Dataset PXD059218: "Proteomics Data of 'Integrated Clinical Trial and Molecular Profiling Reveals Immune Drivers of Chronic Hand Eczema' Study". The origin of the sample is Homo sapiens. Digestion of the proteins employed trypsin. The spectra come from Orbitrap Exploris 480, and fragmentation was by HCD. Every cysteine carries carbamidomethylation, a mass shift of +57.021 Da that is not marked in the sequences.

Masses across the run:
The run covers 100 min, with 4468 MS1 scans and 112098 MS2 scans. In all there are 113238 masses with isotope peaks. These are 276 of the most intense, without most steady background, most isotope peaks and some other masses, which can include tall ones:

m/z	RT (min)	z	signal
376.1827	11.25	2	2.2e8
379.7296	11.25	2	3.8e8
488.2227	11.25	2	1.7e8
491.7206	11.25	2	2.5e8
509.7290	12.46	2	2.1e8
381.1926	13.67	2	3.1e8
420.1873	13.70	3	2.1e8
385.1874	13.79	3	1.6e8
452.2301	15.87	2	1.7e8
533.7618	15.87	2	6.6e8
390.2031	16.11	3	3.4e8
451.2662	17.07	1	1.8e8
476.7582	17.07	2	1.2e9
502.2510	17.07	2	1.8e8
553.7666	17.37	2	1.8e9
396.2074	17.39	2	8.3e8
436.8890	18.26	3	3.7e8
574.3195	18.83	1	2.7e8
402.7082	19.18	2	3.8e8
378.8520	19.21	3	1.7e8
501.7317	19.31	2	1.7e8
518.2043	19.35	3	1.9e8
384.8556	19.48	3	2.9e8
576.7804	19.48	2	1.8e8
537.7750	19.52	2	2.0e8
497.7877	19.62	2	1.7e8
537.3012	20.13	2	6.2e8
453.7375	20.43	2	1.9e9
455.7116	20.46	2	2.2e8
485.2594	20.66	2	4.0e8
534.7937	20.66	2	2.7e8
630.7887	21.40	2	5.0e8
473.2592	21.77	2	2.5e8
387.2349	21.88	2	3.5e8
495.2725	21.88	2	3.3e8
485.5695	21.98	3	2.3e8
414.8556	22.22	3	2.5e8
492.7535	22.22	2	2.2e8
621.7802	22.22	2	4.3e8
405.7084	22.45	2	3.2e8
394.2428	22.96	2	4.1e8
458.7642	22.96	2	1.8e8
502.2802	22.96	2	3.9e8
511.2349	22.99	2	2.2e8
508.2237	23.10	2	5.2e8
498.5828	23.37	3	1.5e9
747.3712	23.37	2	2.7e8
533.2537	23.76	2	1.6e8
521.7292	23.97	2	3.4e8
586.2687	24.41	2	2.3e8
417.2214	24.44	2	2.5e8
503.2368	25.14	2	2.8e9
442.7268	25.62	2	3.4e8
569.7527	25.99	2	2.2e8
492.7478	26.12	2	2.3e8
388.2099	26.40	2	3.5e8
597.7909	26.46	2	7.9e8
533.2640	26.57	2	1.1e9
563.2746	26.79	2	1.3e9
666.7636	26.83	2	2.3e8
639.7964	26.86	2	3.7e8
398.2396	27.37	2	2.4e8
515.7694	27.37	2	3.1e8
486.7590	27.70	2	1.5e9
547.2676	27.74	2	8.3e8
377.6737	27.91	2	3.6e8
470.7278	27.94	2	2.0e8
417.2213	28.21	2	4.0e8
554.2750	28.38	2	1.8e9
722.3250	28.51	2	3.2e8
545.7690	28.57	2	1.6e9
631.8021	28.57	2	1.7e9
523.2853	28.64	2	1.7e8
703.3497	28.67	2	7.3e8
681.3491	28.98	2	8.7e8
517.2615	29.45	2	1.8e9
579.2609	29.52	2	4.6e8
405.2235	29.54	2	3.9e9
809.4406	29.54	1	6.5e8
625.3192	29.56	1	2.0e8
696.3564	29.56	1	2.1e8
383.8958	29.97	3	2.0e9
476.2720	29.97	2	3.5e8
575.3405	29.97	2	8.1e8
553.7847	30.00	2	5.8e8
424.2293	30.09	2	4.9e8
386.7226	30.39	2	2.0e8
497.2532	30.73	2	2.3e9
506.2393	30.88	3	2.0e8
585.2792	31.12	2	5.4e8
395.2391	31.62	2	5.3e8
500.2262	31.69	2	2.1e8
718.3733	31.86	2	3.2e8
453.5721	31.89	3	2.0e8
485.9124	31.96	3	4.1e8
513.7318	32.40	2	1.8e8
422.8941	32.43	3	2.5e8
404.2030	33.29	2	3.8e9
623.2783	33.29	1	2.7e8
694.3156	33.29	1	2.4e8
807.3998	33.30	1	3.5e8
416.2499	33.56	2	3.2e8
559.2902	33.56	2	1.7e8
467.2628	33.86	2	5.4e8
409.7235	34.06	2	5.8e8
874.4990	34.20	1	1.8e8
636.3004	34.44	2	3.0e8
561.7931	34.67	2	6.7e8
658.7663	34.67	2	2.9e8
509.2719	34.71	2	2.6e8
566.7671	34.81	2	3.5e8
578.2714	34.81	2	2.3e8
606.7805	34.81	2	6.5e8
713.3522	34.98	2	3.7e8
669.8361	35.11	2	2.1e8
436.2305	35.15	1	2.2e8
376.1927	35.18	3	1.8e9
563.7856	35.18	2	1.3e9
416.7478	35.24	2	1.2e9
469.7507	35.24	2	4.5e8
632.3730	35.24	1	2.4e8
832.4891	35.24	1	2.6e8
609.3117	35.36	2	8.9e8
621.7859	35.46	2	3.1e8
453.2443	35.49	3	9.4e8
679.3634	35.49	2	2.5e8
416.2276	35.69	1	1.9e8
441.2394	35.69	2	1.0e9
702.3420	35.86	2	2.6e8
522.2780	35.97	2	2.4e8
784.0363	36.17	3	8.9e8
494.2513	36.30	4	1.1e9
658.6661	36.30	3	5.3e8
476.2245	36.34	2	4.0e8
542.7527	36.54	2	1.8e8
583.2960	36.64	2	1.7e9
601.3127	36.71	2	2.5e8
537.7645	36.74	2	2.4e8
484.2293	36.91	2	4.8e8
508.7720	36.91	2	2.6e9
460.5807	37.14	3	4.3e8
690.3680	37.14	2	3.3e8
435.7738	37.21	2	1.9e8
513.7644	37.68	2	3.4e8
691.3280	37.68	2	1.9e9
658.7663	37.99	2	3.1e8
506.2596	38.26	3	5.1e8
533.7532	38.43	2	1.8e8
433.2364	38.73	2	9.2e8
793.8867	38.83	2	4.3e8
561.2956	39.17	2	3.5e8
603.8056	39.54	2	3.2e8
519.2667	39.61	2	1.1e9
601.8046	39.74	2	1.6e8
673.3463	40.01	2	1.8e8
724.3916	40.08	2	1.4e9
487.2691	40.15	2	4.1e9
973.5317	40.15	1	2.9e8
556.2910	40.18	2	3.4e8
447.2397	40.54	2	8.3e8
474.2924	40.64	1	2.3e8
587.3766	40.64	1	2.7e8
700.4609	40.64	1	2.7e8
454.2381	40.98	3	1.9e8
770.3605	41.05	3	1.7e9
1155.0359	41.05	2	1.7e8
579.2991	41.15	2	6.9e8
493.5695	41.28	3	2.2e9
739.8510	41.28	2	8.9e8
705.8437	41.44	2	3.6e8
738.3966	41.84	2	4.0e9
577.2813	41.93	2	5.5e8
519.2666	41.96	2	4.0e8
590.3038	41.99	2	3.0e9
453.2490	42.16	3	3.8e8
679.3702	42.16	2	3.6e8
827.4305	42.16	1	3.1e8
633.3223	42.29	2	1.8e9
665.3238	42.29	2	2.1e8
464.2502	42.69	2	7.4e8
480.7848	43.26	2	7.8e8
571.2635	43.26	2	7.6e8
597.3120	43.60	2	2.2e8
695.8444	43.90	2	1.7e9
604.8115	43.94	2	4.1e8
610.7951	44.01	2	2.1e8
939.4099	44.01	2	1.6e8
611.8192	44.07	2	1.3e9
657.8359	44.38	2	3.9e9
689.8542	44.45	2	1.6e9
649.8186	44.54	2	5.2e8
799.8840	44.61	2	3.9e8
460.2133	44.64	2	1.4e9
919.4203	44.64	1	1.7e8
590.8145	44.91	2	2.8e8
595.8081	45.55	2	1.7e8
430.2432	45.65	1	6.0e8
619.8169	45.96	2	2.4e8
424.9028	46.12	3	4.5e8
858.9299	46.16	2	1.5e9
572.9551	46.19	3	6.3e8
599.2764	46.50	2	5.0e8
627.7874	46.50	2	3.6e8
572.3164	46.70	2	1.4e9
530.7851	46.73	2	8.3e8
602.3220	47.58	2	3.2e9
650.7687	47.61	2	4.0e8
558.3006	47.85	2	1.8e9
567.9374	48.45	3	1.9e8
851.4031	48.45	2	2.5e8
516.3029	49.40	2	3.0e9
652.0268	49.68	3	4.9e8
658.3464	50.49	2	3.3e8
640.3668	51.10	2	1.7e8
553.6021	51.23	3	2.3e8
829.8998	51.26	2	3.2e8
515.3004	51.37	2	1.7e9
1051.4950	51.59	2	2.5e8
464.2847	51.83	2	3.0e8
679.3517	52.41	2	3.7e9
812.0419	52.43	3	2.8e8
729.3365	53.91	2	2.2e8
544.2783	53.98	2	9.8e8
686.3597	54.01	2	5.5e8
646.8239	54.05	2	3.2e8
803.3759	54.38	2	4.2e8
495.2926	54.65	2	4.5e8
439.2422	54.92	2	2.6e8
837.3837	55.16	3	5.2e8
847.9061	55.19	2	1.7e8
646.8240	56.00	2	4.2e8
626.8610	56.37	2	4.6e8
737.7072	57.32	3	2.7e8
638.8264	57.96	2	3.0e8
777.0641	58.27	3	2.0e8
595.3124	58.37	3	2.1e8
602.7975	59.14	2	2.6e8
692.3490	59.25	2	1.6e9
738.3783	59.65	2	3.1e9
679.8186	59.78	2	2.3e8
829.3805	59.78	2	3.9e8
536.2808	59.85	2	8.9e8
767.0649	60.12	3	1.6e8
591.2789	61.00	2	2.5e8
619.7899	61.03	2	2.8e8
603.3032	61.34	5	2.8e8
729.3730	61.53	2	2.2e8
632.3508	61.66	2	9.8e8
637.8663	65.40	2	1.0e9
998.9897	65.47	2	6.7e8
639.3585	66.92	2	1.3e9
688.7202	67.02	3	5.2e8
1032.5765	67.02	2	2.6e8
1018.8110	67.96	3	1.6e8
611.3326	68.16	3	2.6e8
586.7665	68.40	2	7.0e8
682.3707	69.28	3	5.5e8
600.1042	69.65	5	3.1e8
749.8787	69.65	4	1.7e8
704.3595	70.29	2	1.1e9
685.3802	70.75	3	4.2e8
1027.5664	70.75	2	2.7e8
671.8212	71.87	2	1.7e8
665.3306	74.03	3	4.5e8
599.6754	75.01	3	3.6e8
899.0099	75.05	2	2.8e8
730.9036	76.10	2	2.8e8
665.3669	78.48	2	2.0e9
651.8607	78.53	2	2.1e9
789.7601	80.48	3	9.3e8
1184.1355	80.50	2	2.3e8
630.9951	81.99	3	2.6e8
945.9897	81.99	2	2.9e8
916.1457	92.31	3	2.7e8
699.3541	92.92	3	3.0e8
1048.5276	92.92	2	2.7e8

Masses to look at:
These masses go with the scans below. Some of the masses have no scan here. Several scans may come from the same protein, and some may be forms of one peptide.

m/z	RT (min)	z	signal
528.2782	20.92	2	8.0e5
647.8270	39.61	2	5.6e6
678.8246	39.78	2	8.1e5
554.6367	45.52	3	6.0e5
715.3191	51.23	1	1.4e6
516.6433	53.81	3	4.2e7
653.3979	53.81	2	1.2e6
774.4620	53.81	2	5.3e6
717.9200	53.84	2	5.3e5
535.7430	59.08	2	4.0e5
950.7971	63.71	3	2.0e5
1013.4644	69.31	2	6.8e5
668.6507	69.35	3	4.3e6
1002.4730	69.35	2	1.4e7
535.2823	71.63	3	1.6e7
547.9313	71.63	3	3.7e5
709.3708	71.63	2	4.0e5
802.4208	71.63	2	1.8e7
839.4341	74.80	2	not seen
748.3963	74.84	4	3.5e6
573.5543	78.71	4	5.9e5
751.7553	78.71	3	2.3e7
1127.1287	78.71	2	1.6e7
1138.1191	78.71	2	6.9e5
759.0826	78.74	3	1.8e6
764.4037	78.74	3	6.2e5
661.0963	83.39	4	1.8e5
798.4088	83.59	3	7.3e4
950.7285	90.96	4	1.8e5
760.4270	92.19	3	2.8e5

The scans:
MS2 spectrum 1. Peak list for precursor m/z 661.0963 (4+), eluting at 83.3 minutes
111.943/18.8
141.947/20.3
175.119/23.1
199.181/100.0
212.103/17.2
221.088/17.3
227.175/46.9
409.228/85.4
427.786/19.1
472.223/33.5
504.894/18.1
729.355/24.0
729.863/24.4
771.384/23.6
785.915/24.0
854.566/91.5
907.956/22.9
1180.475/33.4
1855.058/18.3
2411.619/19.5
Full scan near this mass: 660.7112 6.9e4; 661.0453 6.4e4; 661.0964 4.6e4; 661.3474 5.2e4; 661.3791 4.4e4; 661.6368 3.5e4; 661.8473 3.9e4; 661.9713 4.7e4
First choice: LISPESTVMLLEAQAATGGIIDPHR and a sodium ion in place of a proton (+21.982 Da), position not fixed by the fragments
Match confidence: possible
Other contenders: none
From: Desmoplakin (DSP, P15924), if the peptide is right
Ions assigned:
y1 +R: 175.119
y3 +PH: 409.228
y14^2+: 729.355
y17^2+ +MLL: 907.956
b2 +LI: 227.175
a2: 199.181

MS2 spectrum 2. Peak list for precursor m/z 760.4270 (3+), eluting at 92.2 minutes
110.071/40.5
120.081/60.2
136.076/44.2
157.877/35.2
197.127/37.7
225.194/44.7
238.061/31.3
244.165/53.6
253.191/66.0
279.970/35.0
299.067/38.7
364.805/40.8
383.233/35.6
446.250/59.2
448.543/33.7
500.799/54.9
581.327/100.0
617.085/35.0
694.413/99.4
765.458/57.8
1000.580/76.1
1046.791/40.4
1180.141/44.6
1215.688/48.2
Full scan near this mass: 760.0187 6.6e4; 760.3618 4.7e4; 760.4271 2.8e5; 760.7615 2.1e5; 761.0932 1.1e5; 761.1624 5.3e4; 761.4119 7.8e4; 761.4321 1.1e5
First choice: (+26)-LLEAQIASGGVVDPVNSVFLPK
Match confidence: unlikely
Other contenders: none
From: Desmoplakin (DSP, P15924), if the peptide is right
Ions assigned:
y2 +PK: 244.165
y9: 1000.580
y9^2+: 500.799
b2 +(+26)-LL: 253.191
b5 +EAQ: 581.327
b6 +I: 694.413
b7 +A: 765.458
a2: 225.194
internal-PV: 197.127
imm. F: 120.081

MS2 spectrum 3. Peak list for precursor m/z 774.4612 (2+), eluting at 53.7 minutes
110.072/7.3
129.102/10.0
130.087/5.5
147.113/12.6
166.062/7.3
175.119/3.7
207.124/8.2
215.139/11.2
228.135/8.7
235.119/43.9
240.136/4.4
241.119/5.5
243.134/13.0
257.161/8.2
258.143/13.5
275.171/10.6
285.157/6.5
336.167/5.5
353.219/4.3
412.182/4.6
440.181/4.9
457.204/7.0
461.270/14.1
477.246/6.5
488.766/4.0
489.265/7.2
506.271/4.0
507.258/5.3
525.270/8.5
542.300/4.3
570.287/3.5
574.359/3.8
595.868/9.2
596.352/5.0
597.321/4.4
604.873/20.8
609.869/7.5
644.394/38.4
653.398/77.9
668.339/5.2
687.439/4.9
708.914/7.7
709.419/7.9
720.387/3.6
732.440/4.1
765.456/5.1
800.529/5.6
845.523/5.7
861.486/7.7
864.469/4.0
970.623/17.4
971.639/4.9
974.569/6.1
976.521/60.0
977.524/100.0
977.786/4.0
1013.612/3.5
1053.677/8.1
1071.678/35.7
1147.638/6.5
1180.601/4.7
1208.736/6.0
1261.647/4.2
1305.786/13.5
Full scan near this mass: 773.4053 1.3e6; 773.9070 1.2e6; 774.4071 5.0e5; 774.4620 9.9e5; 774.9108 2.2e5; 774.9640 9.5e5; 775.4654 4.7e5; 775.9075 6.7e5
First choice: IEPHTGLLLLSVQK
Match confidence: confident
Other contenders: none
From: Desmoplakin (DSP, P15924)
Ions assigned:
y1 +K: 147.113
y2 +Q: 275.171
y4 +SV: 461.270
y5 +L: 574.359
y6 +L: 687.439
y7 +L: 800.529
y9 +GL: 970.623
y10 +T: 1071.678
y11 +H: 1208.736
y11^2+: 604.873
y12 +P: 1305.786
y12^2+: 653.398
b2 +IE: 243.134
b4 +PH: 477.246
b8: 861.486
b9 +L: 974.569
y1-H2O: 129.102
y1-NH3: 130.087
y2-H2O: 257.161
y2-NH3: 258.143
y11-H2O^2+: 595.868
y12-H2O^2+: 644.394
y13-H2O^2+: 708.914
a2: 215.139
prec-H2O^2+: 765.456
internal-PH-CO: 207.124
internal-VQ: 228.135
internal-PH: 235.119
internal-PHT: 336.167
internal-PHTGL: 506.271
imm. H: 110.072
y13-H2O^2+ M+1: 709.419

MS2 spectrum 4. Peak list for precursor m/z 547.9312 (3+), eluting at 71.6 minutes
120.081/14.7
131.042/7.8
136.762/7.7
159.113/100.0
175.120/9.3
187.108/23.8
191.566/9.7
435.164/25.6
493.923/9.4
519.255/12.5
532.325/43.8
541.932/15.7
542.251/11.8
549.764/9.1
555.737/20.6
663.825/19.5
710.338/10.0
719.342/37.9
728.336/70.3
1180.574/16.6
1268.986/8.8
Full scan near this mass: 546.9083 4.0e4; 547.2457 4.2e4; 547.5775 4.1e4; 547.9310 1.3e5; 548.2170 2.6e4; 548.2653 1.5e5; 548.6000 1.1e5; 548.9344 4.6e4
First choice: SVEEVASEIQPFLR + a calcium ion in place of two protons (+37.947 Da) (site open)
Match confidence: possible
Other contenders: none
From: Desmoplakin (DSP, P15924), if the peptide is right
Ions assigned:
y1 +R: 175.120
y4 +PFL: 532.325
y9^2+: 549.764
y11^2+ +EV: 663.825
y12^2+ +E: 728.336
b2 +SV: 187.108
y10-NH3: 1180.574
y12-H2O^2+: 719.342
a2: 159.113
prec-H2O^3+: 541.932
prec-NH3^3+: 542.251
imm. F: 120.081

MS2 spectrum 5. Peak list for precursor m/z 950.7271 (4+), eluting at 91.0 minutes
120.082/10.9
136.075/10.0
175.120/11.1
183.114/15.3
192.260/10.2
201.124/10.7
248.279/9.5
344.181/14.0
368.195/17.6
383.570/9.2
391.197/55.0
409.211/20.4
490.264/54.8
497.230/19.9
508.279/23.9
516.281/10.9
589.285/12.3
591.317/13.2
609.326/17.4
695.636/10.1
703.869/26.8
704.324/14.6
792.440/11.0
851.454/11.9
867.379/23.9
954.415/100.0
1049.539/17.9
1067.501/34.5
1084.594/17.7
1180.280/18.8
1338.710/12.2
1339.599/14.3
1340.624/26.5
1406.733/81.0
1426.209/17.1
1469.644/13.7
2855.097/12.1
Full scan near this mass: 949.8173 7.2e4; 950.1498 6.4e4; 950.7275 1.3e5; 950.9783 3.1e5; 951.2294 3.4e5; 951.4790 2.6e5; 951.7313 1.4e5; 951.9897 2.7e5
First choice: (pyro)-QPVTVTELVDSGILRPSTVNELESGQISYDEVGER
Match confidence: probable
Other contenders: none
From: Desmoplakin (DSP, P15924)
Ions assigned:
y1 +R: 175.120
y6: 704.324
y7 +Y: 867.379
y8 +S: 954.415
y9 +I: 1067.501
y12 +SGQ: 1339.599
b4: 409.211
b5 +V: 508.279
b6 +T: 609.326
b8 +EL: 851.454
b4-H2O: 391.197
b5-H2O: 490.264
b6-H2O: 591.317
internal-VT-H2O: 183.114
internal-VT: 201.124
internal-TEL: 344.181
imm. Y: 136.075

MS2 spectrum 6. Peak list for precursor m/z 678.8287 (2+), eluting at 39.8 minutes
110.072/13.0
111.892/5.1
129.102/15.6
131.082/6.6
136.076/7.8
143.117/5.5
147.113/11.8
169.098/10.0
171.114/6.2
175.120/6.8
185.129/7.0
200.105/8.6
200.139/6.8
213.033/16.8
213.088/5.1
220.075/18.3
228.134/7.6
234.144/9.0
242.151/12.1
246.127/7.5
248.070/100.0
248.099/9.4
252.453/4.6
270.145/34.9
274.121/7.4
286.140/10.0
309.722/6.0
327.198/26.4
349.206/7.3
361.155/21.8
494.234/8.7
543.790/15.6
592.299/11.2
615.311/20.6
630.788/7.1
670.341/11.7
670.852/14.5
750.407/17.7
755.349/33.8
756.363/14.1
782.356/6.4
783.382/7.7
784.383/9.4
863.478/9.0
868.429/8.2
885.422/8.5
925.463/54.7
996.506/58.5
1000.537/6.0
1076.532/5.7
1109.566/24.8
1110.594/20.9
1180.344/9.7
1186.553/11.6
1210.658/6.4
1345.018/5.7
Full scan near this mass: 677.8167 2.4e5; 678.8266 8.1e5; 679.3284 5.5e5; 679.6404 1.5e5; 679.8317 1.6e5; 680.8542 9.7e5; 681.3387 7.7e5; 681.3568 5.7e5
First choice: SCIAGIYNETTK
Match confidence: confident
Other contenders: none
From: Desmoplakin (DSP, P15924)
Ions assigned:
y1 +K: 147.113
y3 +TT: 349.206
y5 +NE: 592.299
y6 +Y: 755.349
y7 +I: 868.429
y8 +G: 925.463
y9 +A: 996.506
y10 +I: 1109.566
b2 +SC: 248.070
b3 +I: 361.155
y1-H2O: 129.102
a2: 220.075
internal-GI-CO: 143.117
internal-GI: 171.114
internal-IA: 185.129
internal-IAG: 242.151
internal-CI-CO: 246.127
internal-CI: 274.121
imm. Y: 136.076

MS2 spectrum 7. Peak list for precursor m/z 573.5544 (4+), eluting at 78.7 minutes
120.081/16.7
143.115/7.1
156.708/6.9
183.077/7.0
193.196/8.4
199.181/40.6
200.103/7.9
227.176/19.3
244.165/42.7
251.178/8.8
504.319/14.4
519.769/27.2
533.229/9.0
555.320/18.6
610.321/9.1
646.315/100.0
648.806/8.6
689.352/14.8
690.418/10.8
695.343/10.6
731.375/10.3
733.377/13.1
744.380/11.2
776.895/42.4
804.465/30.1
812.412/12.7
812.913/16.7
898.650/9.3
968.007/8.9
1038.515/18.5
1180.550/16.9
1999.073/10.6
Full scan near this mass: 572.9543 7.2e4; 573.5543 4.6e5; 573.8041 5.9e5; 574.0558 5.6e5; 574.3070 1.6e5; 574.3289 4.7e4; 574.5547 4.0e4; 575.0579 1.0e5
First choice: no peptide assigned

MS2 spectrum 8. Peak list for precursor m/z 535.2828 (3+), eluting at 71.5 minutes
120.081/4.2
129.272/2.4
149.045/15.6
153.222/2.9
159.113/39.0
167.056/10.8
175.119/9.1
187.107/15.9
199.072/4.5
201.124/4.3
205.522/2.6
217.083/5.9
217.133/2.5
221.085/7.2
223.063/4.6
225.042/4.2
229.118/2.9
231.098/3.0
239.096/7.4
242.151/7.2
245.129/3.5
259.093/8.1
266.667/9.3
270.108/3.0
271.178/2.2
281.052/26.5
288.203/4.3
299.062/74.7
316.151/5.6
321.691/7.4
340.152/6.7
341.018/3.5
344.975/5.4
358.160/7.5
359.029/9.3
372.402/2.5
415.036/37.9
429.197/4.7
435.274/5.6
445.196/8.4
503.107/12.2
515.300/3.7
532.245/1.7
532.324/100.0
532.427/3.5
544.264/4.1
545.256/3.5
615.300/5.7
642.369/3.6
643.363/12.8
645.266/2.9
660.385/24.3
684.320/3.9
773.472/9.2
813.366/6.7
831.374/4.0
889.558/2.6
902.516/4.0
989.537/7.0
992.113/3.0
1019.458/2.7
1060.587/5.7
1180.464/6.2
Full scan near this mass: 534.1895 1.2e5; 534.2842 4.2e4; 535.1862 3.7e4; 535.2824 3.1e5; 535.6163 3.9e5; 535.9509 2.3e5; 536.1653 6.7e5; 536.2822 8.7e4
First choice: SVEEVASEIQPFLR
Match confidence: confident
Other contenders: none
From: Desmoplakin (DSP, P15924)
Ions assigned:
y1 +R: 175.119
y2 +L: 288.203
y3 +F: 435.274
y4 +P: 532.324
y4^2+: 266.667
y5 +Q: 660.385
y6 +I: 773.472
y7 +E: 902.516
y8 +S: 989.537
y9 +A: 1060.587
b2 +SV: 187.107
b3 +E: 316.151
b4 +E: 445.196
b5 +V: 544.264
b6 +A: 615.300
b8 +SE: 831.374
y2-NH3: 271.178
y4-NH3: 515.300
y5-NH3: 643.363
b7-H2O: 684.320
b8-H2O: 813.366
a2: 159.113
internal-SE-H2O: 199.072
internal-VE-CO: 201.124
internal-SE: 217.083
internal-PF-CO: 217.133
internal-VE: 229.118
internal-EE-CO: 231.098
internal-IQ: 242.151
internal-PF: 245.129
internal-EE: 259.093
internal-VEE-H2O: 340.152
internal-VEE: 358.160
internal-EEVA: 429.197
imm. F: 120.081

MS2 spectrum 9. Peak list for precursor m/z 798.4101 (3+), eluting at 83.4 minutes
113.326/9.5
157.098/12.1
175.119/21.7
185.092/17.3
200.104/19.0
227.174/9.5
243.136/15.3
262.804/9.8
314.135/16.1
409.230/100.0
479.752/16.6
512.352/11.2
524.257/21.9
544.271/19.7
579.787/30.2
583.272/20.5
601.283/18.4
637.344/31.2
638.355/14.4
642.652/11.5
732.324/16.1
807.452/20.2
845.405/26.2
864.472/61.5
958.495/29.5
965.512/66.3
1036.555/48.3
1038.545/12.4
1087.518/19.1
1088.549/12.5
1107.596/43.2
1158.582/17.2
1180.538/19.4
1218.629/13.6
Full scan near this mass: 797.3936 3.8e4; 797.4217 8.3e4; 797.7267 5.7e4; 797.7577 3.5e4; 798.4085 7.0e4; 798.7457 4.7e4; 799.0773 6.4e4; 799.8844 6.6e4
First choice: SPESTVMLLEAQAATGGIIDPHR
Match confidence: probable
Other contenders: none
From: Desmoplakin (DSP, P15924)
Ions assigned:
y1 +R: 175.119
y3 +PH: 409.230
y4 +D: 524.257
y5 +I: 637.344
y7 +GI: 807.452
y8 +G: 864.472
y9 +T: 965.512
y10 +A: 1036.555
y11 +A: 1107.596
b2 +SP: 185.092
b3 +E: 314.135
b6 +STV: 601.283
b7 +M: 732.324
b8 +L: 845.405
b9 +L: 958.495
b10 +E: 1087.518
b11 +A: 1158.582
y12-NH3: 1218.629
b6-H2O: 583.272
a2: 157.098
internal-AQ: 200.104
internal-LL: 227.174
internal-LE: 243.136

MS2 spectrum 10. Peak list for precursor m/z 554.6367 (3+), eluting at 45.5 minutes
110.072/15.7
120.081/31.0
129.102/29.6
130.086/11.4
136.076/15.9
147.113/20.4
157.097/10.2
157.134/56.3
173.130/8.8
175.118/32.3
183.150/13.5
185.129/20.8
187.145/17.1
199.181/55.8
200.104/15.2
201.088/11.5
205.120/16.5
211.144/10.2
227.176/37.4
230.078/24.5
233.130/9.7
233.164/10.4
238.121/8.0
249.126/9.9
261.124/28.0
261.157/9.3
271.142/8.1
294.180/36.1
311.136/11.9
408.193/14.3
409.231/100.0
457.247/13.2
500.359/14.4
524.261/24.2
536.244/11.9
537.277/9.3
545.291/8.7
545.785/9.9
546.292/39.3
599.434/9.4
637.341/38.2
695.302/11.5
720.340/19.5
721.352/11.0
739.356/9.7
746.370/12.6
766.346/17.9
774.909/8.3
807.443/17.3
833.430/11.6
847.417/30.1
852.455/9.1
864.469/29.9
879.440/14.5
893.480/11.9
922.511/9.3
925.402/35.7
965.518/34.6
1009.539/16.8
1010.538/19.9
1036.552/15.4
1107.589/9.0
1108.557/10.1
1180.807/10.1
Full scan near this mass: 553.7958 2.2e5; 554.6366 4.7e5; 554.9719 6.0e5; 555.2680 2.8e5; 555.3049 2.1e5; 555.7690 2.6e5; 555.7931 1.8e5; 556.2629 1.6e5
Compared with scan 9, the neutral mass is about 731.32 Da lighter. Shared peaks include scan 9's y3, y4, y5, y7, y8, y9, y10 and y11. Shifted by that mass: scan 9's b9 to 227.176 (b2 here).
First choice: LLEAQAATGGIIDPHR
Match confidence: confident
Other contenders: none
From: Desmoplakin (DSP, P15924)
Ions assigned:
y1 +R: 175.118
y3 +PH: 409.231
y3^2+: 205.120
y4 +D: 524.261
y5 +I: 637.341
y7 +GI: 807.443
y8 +G: 864.469
y9 +T: 965.518
y10 +A: 1036.552
y11 +A: 1107.589
y15^2+: 774.909
b2 +LL: 227.176
y11-H2O^2+: 545.291
y11-NH3^2+: 545.785
a2: 199.181
internal-AQA: 271.142
imm. H: 110.072

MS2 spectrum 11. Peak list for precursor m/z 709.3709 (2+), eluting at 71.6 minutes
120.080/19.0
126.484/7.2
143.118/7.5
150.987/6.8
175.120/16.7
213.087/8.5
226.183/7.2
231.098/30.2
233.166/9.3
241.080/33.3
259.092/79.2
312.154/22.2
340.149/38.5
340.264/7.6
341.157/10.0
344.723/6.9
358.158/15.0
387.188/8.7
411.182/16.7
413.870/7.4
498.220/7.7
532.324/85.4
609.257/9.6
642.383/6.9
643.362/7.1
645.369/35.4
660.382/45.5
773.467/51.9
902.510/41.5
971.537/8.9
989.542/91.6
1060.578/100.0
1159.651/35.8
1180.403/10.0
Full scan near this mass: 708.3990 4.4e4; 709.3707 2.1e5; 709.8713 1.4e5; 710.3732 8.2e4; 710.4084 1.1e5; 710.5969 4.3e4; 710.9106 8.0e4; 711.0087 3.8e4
Against scan 8, the neutral mass is about 186.10 Da lighter. The two peak together, so the shorter may have broken off the longer in the ion source. Recurring here: that scan's y1, y4, y5, y6, y7, y8 and y9. Shifted by that mass: scan 8's b4 to 259.092 (b2 here), b5 to 358.158 (b3 here).
First choice: EEVASEIQPFLR
Match confidence: confident
Other contenders: none
From: Desmoplakin (DSP, P15924)
Ions assigned:
y1 +R: 175.120
y4 +PFL: 532.324
y5 +Q: 660.382
y6 +I: 773.467
y7 +E: 902.510
y8 +S: 989.542
y9 +A: 1060.578
y10 +V: 1159.651
b2 +EE: 259.092
b3 +V: 358.158
y5-NH3: 643.362
y8-H2O: 971.537
b2-H2O: 241.080
b3-H2O: 340.149
b5-H2O: 498.220
a2: 231.098
internal-EVAS: 387.188
imm. F: 120.080

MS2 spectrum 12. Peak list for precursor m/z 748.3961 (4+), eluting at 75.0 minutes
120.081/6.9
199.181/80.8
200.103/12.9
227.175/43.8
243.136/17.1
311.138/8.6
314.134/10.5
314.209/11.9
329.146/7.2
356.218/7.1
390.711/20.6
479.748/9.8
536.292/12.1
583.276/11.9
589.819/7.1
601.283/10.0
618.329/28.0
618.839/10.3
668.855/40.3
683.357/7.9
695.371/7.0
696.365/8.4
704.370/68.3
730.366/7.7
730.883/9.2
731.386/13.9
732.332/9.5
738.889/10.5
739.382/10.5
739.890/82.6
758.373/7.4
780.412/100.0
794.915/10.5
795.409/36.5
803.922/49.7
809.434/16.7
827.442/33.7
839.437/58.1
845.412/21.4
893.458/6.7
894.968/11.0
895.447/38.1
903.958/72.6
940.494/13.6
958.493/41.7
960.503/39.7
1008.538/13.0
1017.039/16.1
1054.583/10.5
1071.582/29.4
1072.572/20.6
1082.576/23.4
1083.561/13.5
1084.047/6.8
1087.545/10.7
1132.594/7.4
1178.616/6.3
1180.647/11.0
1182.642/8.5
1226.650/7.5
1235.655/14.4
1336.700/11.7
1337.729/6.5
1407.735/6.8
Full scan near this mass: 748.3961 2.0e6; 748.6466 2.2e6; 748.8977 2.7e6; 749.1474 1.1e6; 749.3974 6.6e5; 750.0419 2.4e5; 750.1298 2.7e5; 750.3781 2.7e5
First choice: LISPESTVMLLEAQAATGGIIDPHRNEK
Match confidence: confident
Other contenders: none
From: Desmoplakin (DSP, P15924)
Ions assigned:
y5: 683.357
y6 +P: 780.412
y6^2+: 390.711
y7 +D: 895.447
y8 +I: 1008.538
y10 +GI: 1178.616
y10^2+: 589.819
y11 +G: 1235.655
y11^2+: 618.329
y12 +T: 1336.700
y12^2+: 668.855
y13 +A: 1407.735
y13^2+: 704.370
y14^2+ +A: 739.890
y15^2+ +Q: 803.922
y15^3+: 536.292
y16^2+ +A: 839.437
y17^2+ +E: 903.958
y18^2+ +L: 960.503
y19^2+ +L: 1017.039
y20^2+ +M: 1082.576
y22^2+ +TV: 1182.642
b2 +LI: 227.175
b3 +S: 314.209
b8: 827.442
b9 +M: 958.493
b10 +L: 1071.582
y13-H2O^2+: 695.371
y14-H2O^2+: 730.883
y14-NH3^2+: 731.386
y15-H2O^2+: 794.915
y15-NH3^2+: 795.409
y17-H2O^2+: 894.968
b8-H2O: 809.434
b9-H2O: 940.494
a2: 199.181
internal-AQ: 200.103
internal-LE: 243.136
internal-EAQ-H2O: 311.138
internal-SPE: 314.134
internal-EAQ: 329.146
internal-LLE: 356.218

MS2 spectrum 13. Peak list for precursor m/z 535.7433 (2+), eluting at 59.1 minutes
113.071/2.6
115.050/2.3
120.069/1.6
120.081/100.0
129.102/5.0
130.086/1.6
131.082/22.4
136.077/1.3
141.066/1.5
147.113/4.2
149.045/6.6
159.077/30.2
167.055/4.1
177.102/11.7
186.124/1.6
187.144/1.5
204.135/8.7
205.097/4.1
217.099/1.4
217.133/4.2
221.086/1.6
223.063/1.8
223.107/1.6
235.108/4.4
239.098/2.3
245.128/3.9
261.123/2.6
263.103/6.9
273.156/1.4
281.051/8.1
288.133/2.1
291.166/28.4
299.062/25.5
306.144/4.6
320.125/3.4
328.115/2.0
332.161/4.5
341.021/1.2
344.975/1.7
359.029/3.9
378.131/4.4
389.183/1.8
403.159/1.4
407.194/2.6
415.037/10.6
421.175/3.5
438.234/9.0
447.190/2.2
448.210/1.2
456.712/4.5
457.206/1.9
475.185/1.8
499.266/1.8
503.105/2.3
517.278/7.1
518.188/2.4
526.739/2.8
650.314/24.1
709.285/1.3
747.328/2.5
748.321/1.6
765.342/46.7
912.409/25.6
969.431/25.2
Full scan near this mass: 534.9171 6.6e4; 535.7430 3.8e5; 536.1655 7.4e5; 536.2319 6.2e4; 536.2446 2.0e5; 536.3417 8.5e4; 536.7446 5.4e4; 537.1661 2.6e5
First choice: TGFDDPFSGK
Match confidence: confident
Other contenders: none
From: Desmoplakin (DSP, P15924)
Ions assigned:
y1 +K: 147.113
y2 +G: 204.135
y3 +S: 291.166
y4 +F: 438.234
y6 +DP: 650.314
y7 +D: 765.342
y8 +F: 912.409
y8^2+: 456.712
y9 +G: 969.431
b2 +TG: 159.077
b3 +F: 306.144
b4 +D: 421.175
y1-H2O: 129.102
y1-NH3: 130.086
y2-H2O: 186.124
y3-H2O: 273.156
y5-H2O: 517.278
y7-H2O: 747.328
y7-NH3: 748.321
b2-H2O: 141.066
b3-H2O: 288.133
b4-H2O: 403.159
b5-H2O: 518.188
a2: 131.082
prec-H2O^2+: 526.739
internal-GF-CO: 177.102
internal-GF: 205.097
internal-FS-H2O: 217.099
internal-PF-CO: 217.133
internal-FS: 235.108
internal-PF: 245.128
internal-FD: 263.103
internal-GFD: 320.125
internal-DDP: 328.115
internal-PFS: 332.161
internal-FDD: 378.131
internal-PFSG: 389.183
internal-DPFS: 447.190
internal-FDDP: 475.185
imm. F: 120.081

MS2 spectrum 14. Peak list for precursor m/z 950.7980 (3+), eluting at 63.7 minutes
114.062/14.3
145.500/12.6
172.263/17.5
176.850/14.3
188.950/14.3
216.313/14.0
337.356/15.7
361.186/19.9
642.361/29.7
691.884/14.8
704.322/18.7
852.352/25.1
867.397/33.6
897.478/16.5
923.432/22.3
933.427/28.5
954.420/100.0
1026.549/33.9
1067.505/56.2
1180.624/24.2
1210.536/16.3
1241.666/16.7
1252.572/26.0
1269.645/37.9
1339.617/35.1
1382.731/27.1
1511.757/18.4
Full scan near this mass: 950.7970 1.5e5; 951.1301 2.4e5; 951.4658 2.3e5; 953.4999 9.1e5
Compared with scan 5, this peptide measures about 949.51 Da lighter. Shared peaks include that scan's y6, y7, y8, y9 and y12.
First choice: DSGILRPSTVNELESGQISYDEVGER
Match confidence: probable
Other contenders: none
From: Desmoplakin (DSP, P15924)
Ions assigned:
y3 +GER: 361.186
y6 +DEV: 704.322
y7 +Y: 867.397
y8 +S: 954.420
y9 +I: 1067.505
y11 +GQ: 1252.572
y12 +S: 1339.617
b6: 642.361
b10: 1026.549
b12 +NE: 1269.645
b13 +L: 1382.731
b14 +E: 1511.757

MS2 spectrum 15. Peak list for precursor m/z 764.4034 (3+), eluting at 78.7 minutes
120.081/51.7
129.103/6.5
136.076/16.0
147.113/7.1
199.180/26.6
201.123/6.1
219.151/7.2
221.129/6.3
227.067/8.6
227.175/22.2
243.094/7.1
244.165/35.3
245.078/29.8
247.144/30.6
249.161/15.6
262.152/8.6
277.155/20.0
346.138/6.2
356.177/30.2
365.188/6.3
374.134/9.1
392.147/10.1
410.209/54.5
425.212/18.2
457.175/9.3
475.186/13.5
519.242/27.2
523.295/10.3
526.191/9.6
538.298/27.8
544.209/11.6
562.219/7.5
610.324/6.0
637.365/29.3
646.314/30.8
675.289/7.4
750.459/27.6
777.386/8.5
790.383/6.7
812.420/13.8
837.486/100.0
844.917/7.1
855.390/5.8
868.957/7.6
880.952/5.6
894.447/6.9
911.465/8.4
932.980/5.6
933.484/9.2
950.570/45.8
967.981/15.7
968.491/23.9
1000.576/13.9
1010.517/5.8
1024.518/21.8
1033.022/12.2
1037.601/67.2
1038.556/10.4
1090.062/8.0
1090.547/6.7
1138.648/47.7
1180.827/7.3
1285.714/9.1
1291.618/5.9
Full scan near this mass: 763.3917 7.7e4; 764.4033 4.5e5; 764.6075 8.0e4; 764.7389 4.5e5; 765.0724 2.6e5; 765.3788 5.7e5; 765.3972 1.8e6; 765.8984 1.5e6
First choice: LLEAQIASGGVVDPVNSVFLPK plus a calcium ion in place of two protons (+37.947 Da), site not determined
Match confidence: possible
Other contenders: none
From: Desmoplakin (DSP, P15924), if the peptide is right
Ions assigned:
y1 +K: 147.113
y2 +P: 244.165
y9: 1000.576
y16^2+: 812.420
y17^2+ +I: 868.957
y18^2+ +Q: 932.980
y19^2+ +A: 968.491
y20^2+ +E: 1033.022
b2 +LL: 227.175
b12: 1138.648
b13 +D(ca): 1291.618
y1-H2O: 129.103
y20-NH3^2+: 1024.518
b5-NH3: 538.298
a2: 199.180
imm. F: 120.081
y18^2+ M+1: 933.484

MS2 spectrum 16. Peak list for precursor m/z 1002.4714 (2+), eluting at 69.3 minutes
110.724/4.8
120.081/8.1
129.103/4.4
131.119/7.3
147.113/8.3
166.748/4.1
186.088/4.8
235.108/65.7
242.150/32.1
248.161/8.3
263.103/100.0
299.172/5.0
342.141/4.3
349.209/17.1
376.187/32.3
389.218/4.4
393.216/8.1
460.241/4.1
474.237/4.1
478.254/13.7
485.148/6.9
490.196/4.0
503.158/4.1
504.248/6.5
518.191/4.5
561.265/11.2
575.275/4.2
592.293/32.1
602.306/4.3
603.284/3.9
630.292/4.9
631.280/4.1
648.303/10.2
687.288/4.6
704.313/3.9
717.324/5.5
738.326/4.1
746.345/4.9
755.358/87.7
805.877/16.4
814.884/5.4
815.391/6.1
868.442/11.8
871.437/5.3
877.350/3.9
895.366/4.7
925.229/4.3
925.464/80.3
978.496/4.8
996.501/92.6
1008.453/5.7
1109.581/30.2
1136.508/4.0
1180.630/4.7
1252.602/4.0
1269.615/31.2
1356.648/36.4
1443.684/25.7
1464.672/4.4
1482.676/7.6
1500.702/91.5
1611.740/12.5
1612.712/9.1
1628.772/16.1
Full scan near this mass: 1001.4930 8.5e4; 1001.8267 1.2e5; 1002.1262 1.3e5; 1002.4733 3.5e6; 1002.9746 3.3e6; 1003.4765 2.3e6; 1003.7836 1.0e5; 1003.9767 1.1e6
Against scan 6, the neutral mass is about 647.29 Da heavier. Shared peaks include that scan's y1, y3, y5, y6, y7, y8, y9 and y10. Shifted by that mass: scan 6's b2 to 895.366 (b8 here), b3 to 1008.453 (b9 here).
First choice: DFLQGSSCIAGIYNETTK
Match confidence: confident
Other contenders: none
From: Desmoplakin (DSP, P15924)
Ions assigned:
y1 +K: 147.113
y2 +T: 248.161
y3 +T: 349.209
y4 +E: 478.254
y5 +N: 592.293
y6 +Y: 755.358
y7 +I: 868.442
y8 +G: 925.464
y9 +A: 996.501
y10 +I: 1109.581
y11 +C: 1269.615
y12 +S: 1356.648
y13 +S: 1443.684
y14 +G: 1500.702
y15 +Q: 1628.772
y15^2+: 814.884
y16^2+ +L: 871.437
b2 +DF: 263.103
b3 +L: 376.187
b4 +Q: 504.248
b5 +G: 561.265
b6 +S: 648.303
b8 +SC: 895.366
b9 +I: 1008.453
b11 +AG: 1136.508
y1-H2O: 129.103
y4-H2O: 460.241
y5-NH3: 575.275
y6-NH3: 738.326
y9-H2O: 978.496
y11-NH3: 1252.602
y14-H2O: 1482.676
y15-NH3: 1611.740
y15-H2O^2+: 805.877
b6-H2O: 630.292
b6-NH3: 631.280
b7-H2O: 717.324
b8-H2O: 877.350
a2: 235.108
internal-QG: 186.088
internal-LQ: 242.150
internal-LQG: 299.172
internal-FLQ: 389.218
imm. F: 120.081
y15^2+ M+1: 815.391

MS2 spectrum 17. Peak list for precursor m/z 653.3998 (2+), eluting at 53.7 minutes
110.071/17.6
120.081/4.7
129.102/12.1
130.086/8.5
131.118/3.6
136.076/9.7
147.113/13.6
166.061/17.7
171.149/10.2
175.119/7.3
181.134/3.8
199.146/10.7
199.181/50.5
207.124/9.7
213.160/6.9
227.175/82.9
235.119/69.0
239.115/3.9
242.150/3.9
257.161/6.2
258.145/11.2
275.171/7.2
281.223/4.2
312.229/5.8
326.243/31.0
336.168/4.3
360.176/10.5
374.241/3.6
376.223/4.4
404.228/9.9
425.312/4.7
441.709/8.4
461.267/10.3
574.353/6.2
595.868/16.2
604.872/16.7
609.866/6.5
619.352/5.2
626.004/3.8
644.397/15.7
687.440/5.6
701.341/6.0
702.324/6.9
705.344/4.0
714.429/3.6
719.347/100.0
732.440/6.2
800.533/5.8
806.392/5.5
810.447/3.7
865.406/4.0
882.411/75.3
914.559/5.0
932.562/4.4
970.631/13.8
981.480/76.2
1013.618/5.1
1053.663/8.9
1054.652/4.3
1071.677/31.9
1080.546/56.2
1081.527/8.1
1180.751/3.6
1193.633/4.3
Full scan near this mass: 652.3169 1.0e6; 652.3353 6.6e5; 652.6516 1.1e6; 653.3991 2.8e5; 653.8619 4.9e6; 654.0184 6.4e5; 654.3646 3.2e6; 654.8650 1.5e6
Relative to scan 3, the neutral mass is about 242.12 Da lighter. The two peak together, so the shorter may have broken off the longer in the ion source. Recurring here: that scan's y2, y4, y5, y6, y7, y9, y10 and y11^2+. Moved by the same mass: that scan's b4 to 235.119 (b2 here), b8 to 619.352 (b6 here), b9 to 732.440 (b7 here).
First choice: PHTGLLLLSVQK
Match confidence: confident
Other contenders: none
From: Desmoplakin (DSP, P15924)
Ions assigned:
y1 +K: 147.113
y2 +Q: 275.171
y3 +V: 374.241
y4 +S: 461.267
y5 +L: 574.353
y6 +L: 687.440
y7 +L: 800.533
y9 +GL: 970.631
y10 +T: 1071.677
y11^2+ +H: 604.872
b2 +PH: 235.119
b3 +T: 336.168
b6 +GLL: 619.352
b7 +L: 732.440
b9 +LS: 932.562
y1-H2O: 129.102
y1-NH3: 130.086
y2-H2O: 257.161
y2-NH3: 258.145
y10-H2O: 1053.663
y10-NH3: 1054.652
y11-H2O^2+: 595.868
b7-H2O: 714.429
b10-H2O: 1013.618
a2: 207.124
prec-H2O^2+: 644.397
imm. H: 110.071

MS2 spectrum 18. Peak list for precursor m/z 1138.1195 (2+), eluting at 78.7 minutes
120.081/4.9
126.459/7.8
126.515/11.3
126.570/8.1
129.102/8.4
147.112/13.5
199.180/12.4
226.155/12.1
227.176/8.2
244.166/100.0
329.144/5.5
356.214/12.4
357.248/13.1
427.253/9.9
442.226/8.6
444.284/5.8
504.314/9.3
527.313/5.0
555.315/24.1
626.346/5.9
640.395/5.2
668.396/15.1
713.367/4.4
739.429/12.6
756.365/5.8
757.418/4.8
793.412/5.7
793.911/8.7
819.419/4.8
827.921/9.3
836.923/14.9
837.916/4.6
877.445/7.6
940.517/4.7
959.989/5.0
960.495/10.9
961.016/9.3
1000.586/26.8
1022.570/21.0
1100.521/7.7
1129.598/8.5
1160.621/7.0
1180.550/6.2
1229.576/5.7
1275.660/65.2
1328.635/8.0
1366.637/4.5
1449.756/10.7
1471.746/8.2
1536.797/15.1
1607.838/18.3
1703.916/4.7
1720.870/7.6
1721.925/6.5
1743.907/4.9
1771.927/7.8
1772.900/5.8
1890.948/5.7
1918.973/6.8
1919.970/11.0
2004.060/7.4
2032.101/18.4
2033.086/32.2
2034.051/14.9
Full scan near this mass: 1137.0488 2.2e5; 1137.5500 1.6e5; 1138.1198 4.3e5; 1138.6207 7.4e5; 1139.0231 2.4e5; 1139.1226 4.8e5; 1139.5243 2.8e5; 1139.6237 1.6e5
First choice: LLEAQIASGGVVDPVNSVFLPK + a sodium ion in place of a proton (+21.982 Da) (site open)
Match confidence: probable
Other contenders: none
From: Desmoplakin (DSP, P15924)
Ions assigned:
y1 +K: 147.112
y2 +P: 244.166
y3 +L: 357.248
y4 +F: 504.314
y9: 1000.586
y14: 1449.756
y15 +S: 1536.797
y16 +A: 1607.838
y19^2+ +AQI: 960.495
b2 +LL: 227.176
b3 +E: 356.214
b4 +A: 427.253
b5 +Q: 555.315
b6 +I: 668.396
b7 +A: 739.429
b10 +SGG: 940.517
b13 +VVD(na): 1275.660
b18: 1771.927
b19 +F: 1918.973
b20 +L: 2032.101
y1-H2O: 129.102
y2-H2O: 226.155
y17-NH3: 1703.916
b11-NH3: 1022.570
a2: 199.180
a20: 2004.060
prec-NH3^2+: 1129.598
internal-EAQ: 329.144
internal-LEAQ: 442.226
imm. F: 120.081
b19 M+1: 1919.970

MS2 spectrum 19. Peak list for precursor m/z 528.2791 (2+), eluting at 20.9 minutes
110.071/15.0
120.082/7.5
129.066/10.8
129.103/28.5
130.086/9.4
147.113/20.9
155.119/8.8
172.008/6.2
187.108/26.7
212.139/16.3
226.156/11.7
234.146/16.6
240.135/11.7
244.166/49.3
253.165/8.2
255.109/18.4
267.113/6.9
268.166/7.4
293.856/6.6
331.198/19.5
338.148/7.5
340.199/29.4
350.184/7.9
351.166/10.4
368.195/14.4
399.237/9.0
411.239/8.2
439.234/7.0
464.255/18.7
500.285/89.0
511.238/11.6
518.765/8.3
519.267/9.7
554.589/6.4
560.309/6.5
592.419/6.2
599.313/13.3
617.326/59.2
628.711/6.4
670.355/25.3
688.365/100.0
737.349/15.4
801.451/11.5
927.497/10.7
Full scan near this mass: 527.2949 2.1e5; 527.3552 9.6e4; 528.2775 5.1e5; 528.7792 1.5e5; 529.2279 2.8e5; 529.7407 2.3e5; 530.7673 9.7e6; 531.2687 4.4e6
First choice: GAGS(-h2o)IAGASASPK
Match confidence: probable
Other contenders: none
From: Desmoplakin (DSP, P15924)
Ions assigned:
y1 +K: 147.113
y2 +P: 244.166
y3 +S: 331.198
y6 +ASA: 560.309
y7 +G: 617.326
y8 +A: 688.365
y9 +I: 801.451
y11 +GS(-h2o): 927.497
y11^2+: 464.255
b2 +GA: 129.066
b4 +GS(-h2o): 255.109
b5 +I: 368.195
b6 +A: 439.234
y1-H2O: 129.103
y1-NH3: 130.086
y2-H2O: 226.156
y7-H2O: 599.313
y8-H2O: 670.355
b5-H2O: 350.184
a5: 340.199
a6: 411.239
prec-H2O^2+: 519.267
internal-GS(-h2o)I: 240.135

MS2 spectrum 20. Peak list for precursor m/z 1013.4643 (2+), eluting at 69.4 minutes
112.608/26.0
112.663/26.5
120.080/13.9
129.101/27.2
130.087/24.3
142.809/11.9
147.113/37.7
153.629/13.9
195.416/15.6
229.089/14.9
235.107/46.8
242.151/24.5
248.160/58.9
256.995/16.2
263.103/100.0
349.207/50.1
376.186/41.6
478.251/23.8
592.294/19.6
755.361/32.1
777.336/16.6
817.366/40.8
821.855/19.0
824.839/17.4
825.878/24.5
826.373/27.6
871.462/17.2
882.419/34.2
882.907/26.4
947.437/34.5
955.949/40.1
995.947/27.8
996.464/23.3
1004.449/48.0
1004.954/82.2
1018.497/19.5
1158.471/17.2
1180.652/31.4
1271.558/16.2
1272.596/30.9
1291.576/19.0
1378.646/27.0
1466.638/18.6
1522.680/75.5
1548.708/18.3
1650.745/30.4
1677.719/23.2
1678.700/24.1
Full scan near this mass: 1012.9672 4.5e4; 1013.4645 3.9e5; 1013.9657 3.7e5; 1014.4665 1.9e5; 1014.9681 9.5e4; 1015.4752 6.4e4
First choice: not identified

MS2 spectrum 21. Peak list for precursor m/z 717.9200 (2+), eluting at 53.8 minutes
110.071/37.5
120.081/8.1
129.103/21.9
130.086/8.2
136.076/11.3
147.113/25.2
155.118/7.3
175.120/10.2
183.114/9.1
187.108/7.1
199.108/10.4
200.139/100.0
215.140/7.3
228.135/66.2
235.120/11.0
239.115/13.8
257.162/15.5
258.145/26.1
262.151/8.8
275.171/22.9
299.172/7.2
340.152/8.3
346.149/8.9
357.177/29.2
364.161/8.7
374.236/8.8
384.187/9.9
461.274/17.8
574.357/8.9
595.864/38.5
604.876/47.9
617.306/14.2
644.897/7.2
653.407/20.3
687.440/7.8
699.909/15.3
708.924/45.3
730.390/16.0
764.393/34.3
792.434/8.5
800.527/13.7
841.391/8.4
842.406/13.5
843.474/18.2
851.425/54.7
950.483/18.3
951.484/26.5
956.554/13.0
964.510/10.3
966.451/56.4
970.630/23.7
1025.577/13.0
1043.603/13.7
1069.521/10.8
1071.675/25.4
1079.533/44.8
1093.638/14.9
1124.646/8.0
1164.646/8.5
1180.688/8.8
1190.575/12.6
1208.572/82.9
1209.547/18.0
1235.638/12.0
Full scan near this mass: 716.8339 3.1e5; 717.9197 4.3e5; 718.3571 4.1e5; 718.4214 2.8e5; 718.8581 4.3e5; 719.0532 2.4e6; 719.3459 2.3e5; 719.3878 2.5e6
Compared with scan 3, the neutral mass is about 113.08 Da lighter. The peaks in common include scan 3's y4, y5, y6, y7, y9, y10, y11^2+ and y12^2+. Shifted by that mass: that scan's b4 to 364.161 (b3 here).
First choice: EPHTGLLLLSVQK
Match confidence: confident
Other contenders: none
From: Desmoplakin (DSP, P15924)
Ions assigned:
y1 +K: 147.113
y2 +Q: 275.171
y3 +V: 374.236
y4 +S: 461.274
y5 +L: 574.357
y6 +L: 687.440
y7 +L: 800.527
y9 +GL: 970.630
y10 +T: 1071.675
y11^2+ +H: 604.876
y12^2+ +P: 653.407
b3 +EPH: 364.161
y1-H2O: 129.103
y1-NH3: 130.086
y2-H2O: 257.162
y2-NH3: 258.145
y11-H2O^2+: 595.864
y12-NH3^2+: 644.897
b3-H2O: 346.149
b6-H2O: 617.306
b7-H2O: 730.390
b8-H2O: 843.474
b9-H2O: 956.554
b10-H2O: 1043.603
a2: 199.108
prec-H2O^2+: 708.924
imm. H: 110.071

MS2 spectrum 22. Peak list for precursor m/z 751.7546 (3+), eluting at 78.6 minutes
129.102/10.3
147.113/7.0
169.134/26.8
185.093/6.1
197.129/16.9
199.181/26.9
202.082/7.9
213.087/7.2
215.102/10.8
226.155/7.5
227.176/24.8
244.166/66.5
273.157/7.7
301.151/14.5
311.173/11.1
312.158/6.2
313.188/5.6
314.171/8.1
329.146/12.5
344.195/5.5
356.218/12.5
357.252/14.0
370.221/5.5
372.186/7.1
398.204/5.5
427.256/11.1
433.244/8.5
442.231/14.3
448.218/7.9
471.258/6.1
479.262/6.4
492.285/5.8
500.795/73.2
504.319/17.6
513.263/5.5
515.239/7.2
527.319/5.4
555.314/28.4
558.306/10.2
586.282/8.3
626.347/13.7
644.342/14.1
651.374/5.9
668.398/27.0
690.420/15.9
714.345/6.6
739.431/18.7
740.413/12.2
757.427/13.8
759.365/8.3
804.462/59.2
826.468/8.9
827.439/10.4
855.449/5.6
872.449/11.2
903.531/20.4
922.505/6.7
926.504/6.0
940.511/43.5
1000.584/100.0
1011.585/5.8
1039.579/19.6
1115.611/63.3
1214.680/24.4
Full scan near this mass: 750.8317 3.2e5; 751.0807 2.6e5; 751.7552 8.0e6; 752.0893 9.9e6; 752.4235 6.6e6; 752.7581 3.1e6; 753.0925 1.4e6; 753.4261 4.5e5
Compared with scan 18, the neutral mass is about 21.98 Da lighter. Recurring here: that scan's b6, b7, b10, y1, y2, y3, y4 and y9.
First choice: LLEAQIASGGVVDPVNSVFLPK
Match confidence: confident
Other contenders: none
From: Desmoplakin (DSP, P15924)
Ions assigned:
y1 +K: 147.113
y2 +P: 244.166
y3 +L: 357.252
y4 +F: 504.319
y6 +SV: 690.420
y7 +N: 804.462
y8 +V: 903.531
y9 +P: 1000.584
y9^2+: 500.795
y10 +D: 1115.611
y10^2+: 558.306
y11 +V: 1214.680
b2 +LL: 227.176
b3 +E: 356.218
b4 +A: 427.256
b5 +Q: 555.314
b6 +I: 668.398
b7 +A: 739.431
b8 +S: 826.468
b10 +GG: 940.511
b11 +V: 1039.579
y1-H2O: 129.102
y2-H2O: 226.155
y9-NH3^2+: 492.285
b6-NH3: 651.374
b10-H2O: 922.505
a2: 199.181
a5: 527.319
a11: 1011.585
internal-PV-CO: 169.134
internal-DP-CO: 185.093
internal-PV: 197.129
internal-NS: 202.082
internal-DP: 213.087
internal-VD: 215.102
internal-VNS: 301.151
internal-PVN: 311.173
internal-VDP: 312.158
internal-AQI: 313.188
internal-LEA: 314.171
internal-EAQ: 329.146
internal-PVNS: 398.204
internal-LEAQ: 442.231
internal-NSVF: 448.218
internal-PVNSVF: 644.342

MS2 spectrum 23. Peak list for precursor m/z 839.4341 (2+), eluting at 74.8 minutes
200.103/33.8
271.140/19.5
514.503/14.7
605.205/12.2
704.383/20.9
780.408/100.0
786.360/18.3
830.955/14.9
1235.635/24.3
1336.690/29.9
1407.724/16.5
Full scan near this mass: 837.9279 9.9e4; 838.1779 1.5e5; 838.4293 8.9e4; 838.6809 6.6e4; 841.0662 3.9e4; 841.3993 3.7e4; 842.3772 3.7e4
Relative to scan 12, this peptide measures about 1312.70 Da lighter. Recurring here: scan 12's y6, y11, y12, y13 and y13^2+.
First choice: AQAATGGIIDPHRNEK
Match confidence: probable
Other contenders: none
From: Desmoplakin (DSP, P15924)
Ions assigned:
y6: 780.408
y11: 1235.635
y12 +T: 1336.690
y13 +A: 1407.724
y13^2+: 704.383
b2 +AQ: 200.103
b3 +A: 271.140

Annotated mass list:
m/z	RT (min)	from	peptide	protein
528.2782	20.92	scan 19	GAGS(-h2o)IAGASASPK	DSP
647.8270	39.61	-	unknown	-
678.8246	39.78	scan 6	SCIAGIYNETTK	DSP
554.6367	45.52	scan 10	LLEAQAATGGIIDPHR	DSP
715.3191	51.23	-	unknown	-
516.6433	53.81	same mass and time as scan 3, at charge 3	IEPHTGLLLLSVQK	DSP
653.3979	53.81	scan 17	PHTGLLLLSVQK	DSP
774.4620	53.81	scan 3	IEPHTGLLLLSVQK	DSP
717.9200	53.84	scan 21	EPHTGLLLLSVQK	DSP
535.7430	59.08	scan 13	TGFDDPFSGK	DSP
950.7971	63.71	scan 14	DSGILRPSTVNELESGQISYDEVGER	DSP
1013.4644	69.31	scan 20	unknown	-
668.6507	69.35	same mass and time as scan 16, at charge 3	DFLQGSSCIAGIYNETTK	DSP
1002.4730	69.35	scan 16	DFLQGSSCIAGIYNETTK	DSP
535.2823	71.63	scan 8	SVEEVASEIQPFLR	DSP
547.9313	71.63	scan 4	SVEEVASEIQPFLR plus a calcium ion in place of two protons (+37.947 Da), site not determined (only a guess)	DSP, if the peptide is right
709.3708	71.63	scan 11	EEVASEIQPFLR	DSP
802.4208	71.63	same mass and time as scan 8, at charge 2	SVEEVASEIQPFLR	DSP
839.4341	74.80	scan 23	AQAATGGIIDPHRNEK	DSP
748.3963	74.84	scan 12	LISPESTVMLLEAQAATGGIIDPHRNEK	DSP
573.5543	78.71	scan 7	unknown	-
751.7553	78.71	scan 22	LLEAQIASGGVVDPVNSVFLPK	DSP
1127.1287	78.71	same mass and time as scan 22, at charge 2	LLEAQIASGGVVDPVNSVFLPK	DSP
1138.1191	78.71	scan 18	LLEAQIASGGVVDPVNSVFLPK with a sodium ion in place of a proton (+21.982 Da); the site is not settled	DSP
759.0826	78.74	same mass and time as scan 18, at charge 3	LLEAQIASGGVVDPVNSVFLPK with a sodium ion in place of a proton (+21.982 Da) (unlocalised)	DSP
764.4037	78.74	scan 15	LLEAQIASGGVVDPVNSVFLPK, carrying a calcium ion in place of two protons (+37.947 Da) at an undetermined site (only a guess)	DSP, if the peptide is right
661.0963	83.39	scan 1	LISPESTVMLLEAQAATGGIIDPHR, carrying a sodium ion in place of a proton (+21.982 Da) at an undetermined site (only a guess)	DSP, if the peptide is right
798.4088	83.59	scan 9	SPESTVMLLEAQAATGGIIDPHR	DSP
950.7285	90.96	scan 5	(pyro)-QPVTVTELVDSGILRPSTVNELESGQISYDEVGER	DSP
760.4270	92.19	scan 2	(+26)-LLEAQIASGGVVDPVNSVFLPK (only a guess)	DSP, if the peptide is right

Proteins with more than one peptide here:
- Scans 3, 5, 6, 8, 9, 10, 11, 12, 13, 14, 16, 17, 18, 19, 21, 22 and 23: 16 peptides of Desmoplakin (DSP, P15924). These scans cover residues 2000-2026, 2039-2066, 2094-2103, 2124-2145, 2192-2205, 2215-2249 and 2252-2269 of its 2871 residues. Scans 1, 2, 4 and 15 may belong here too.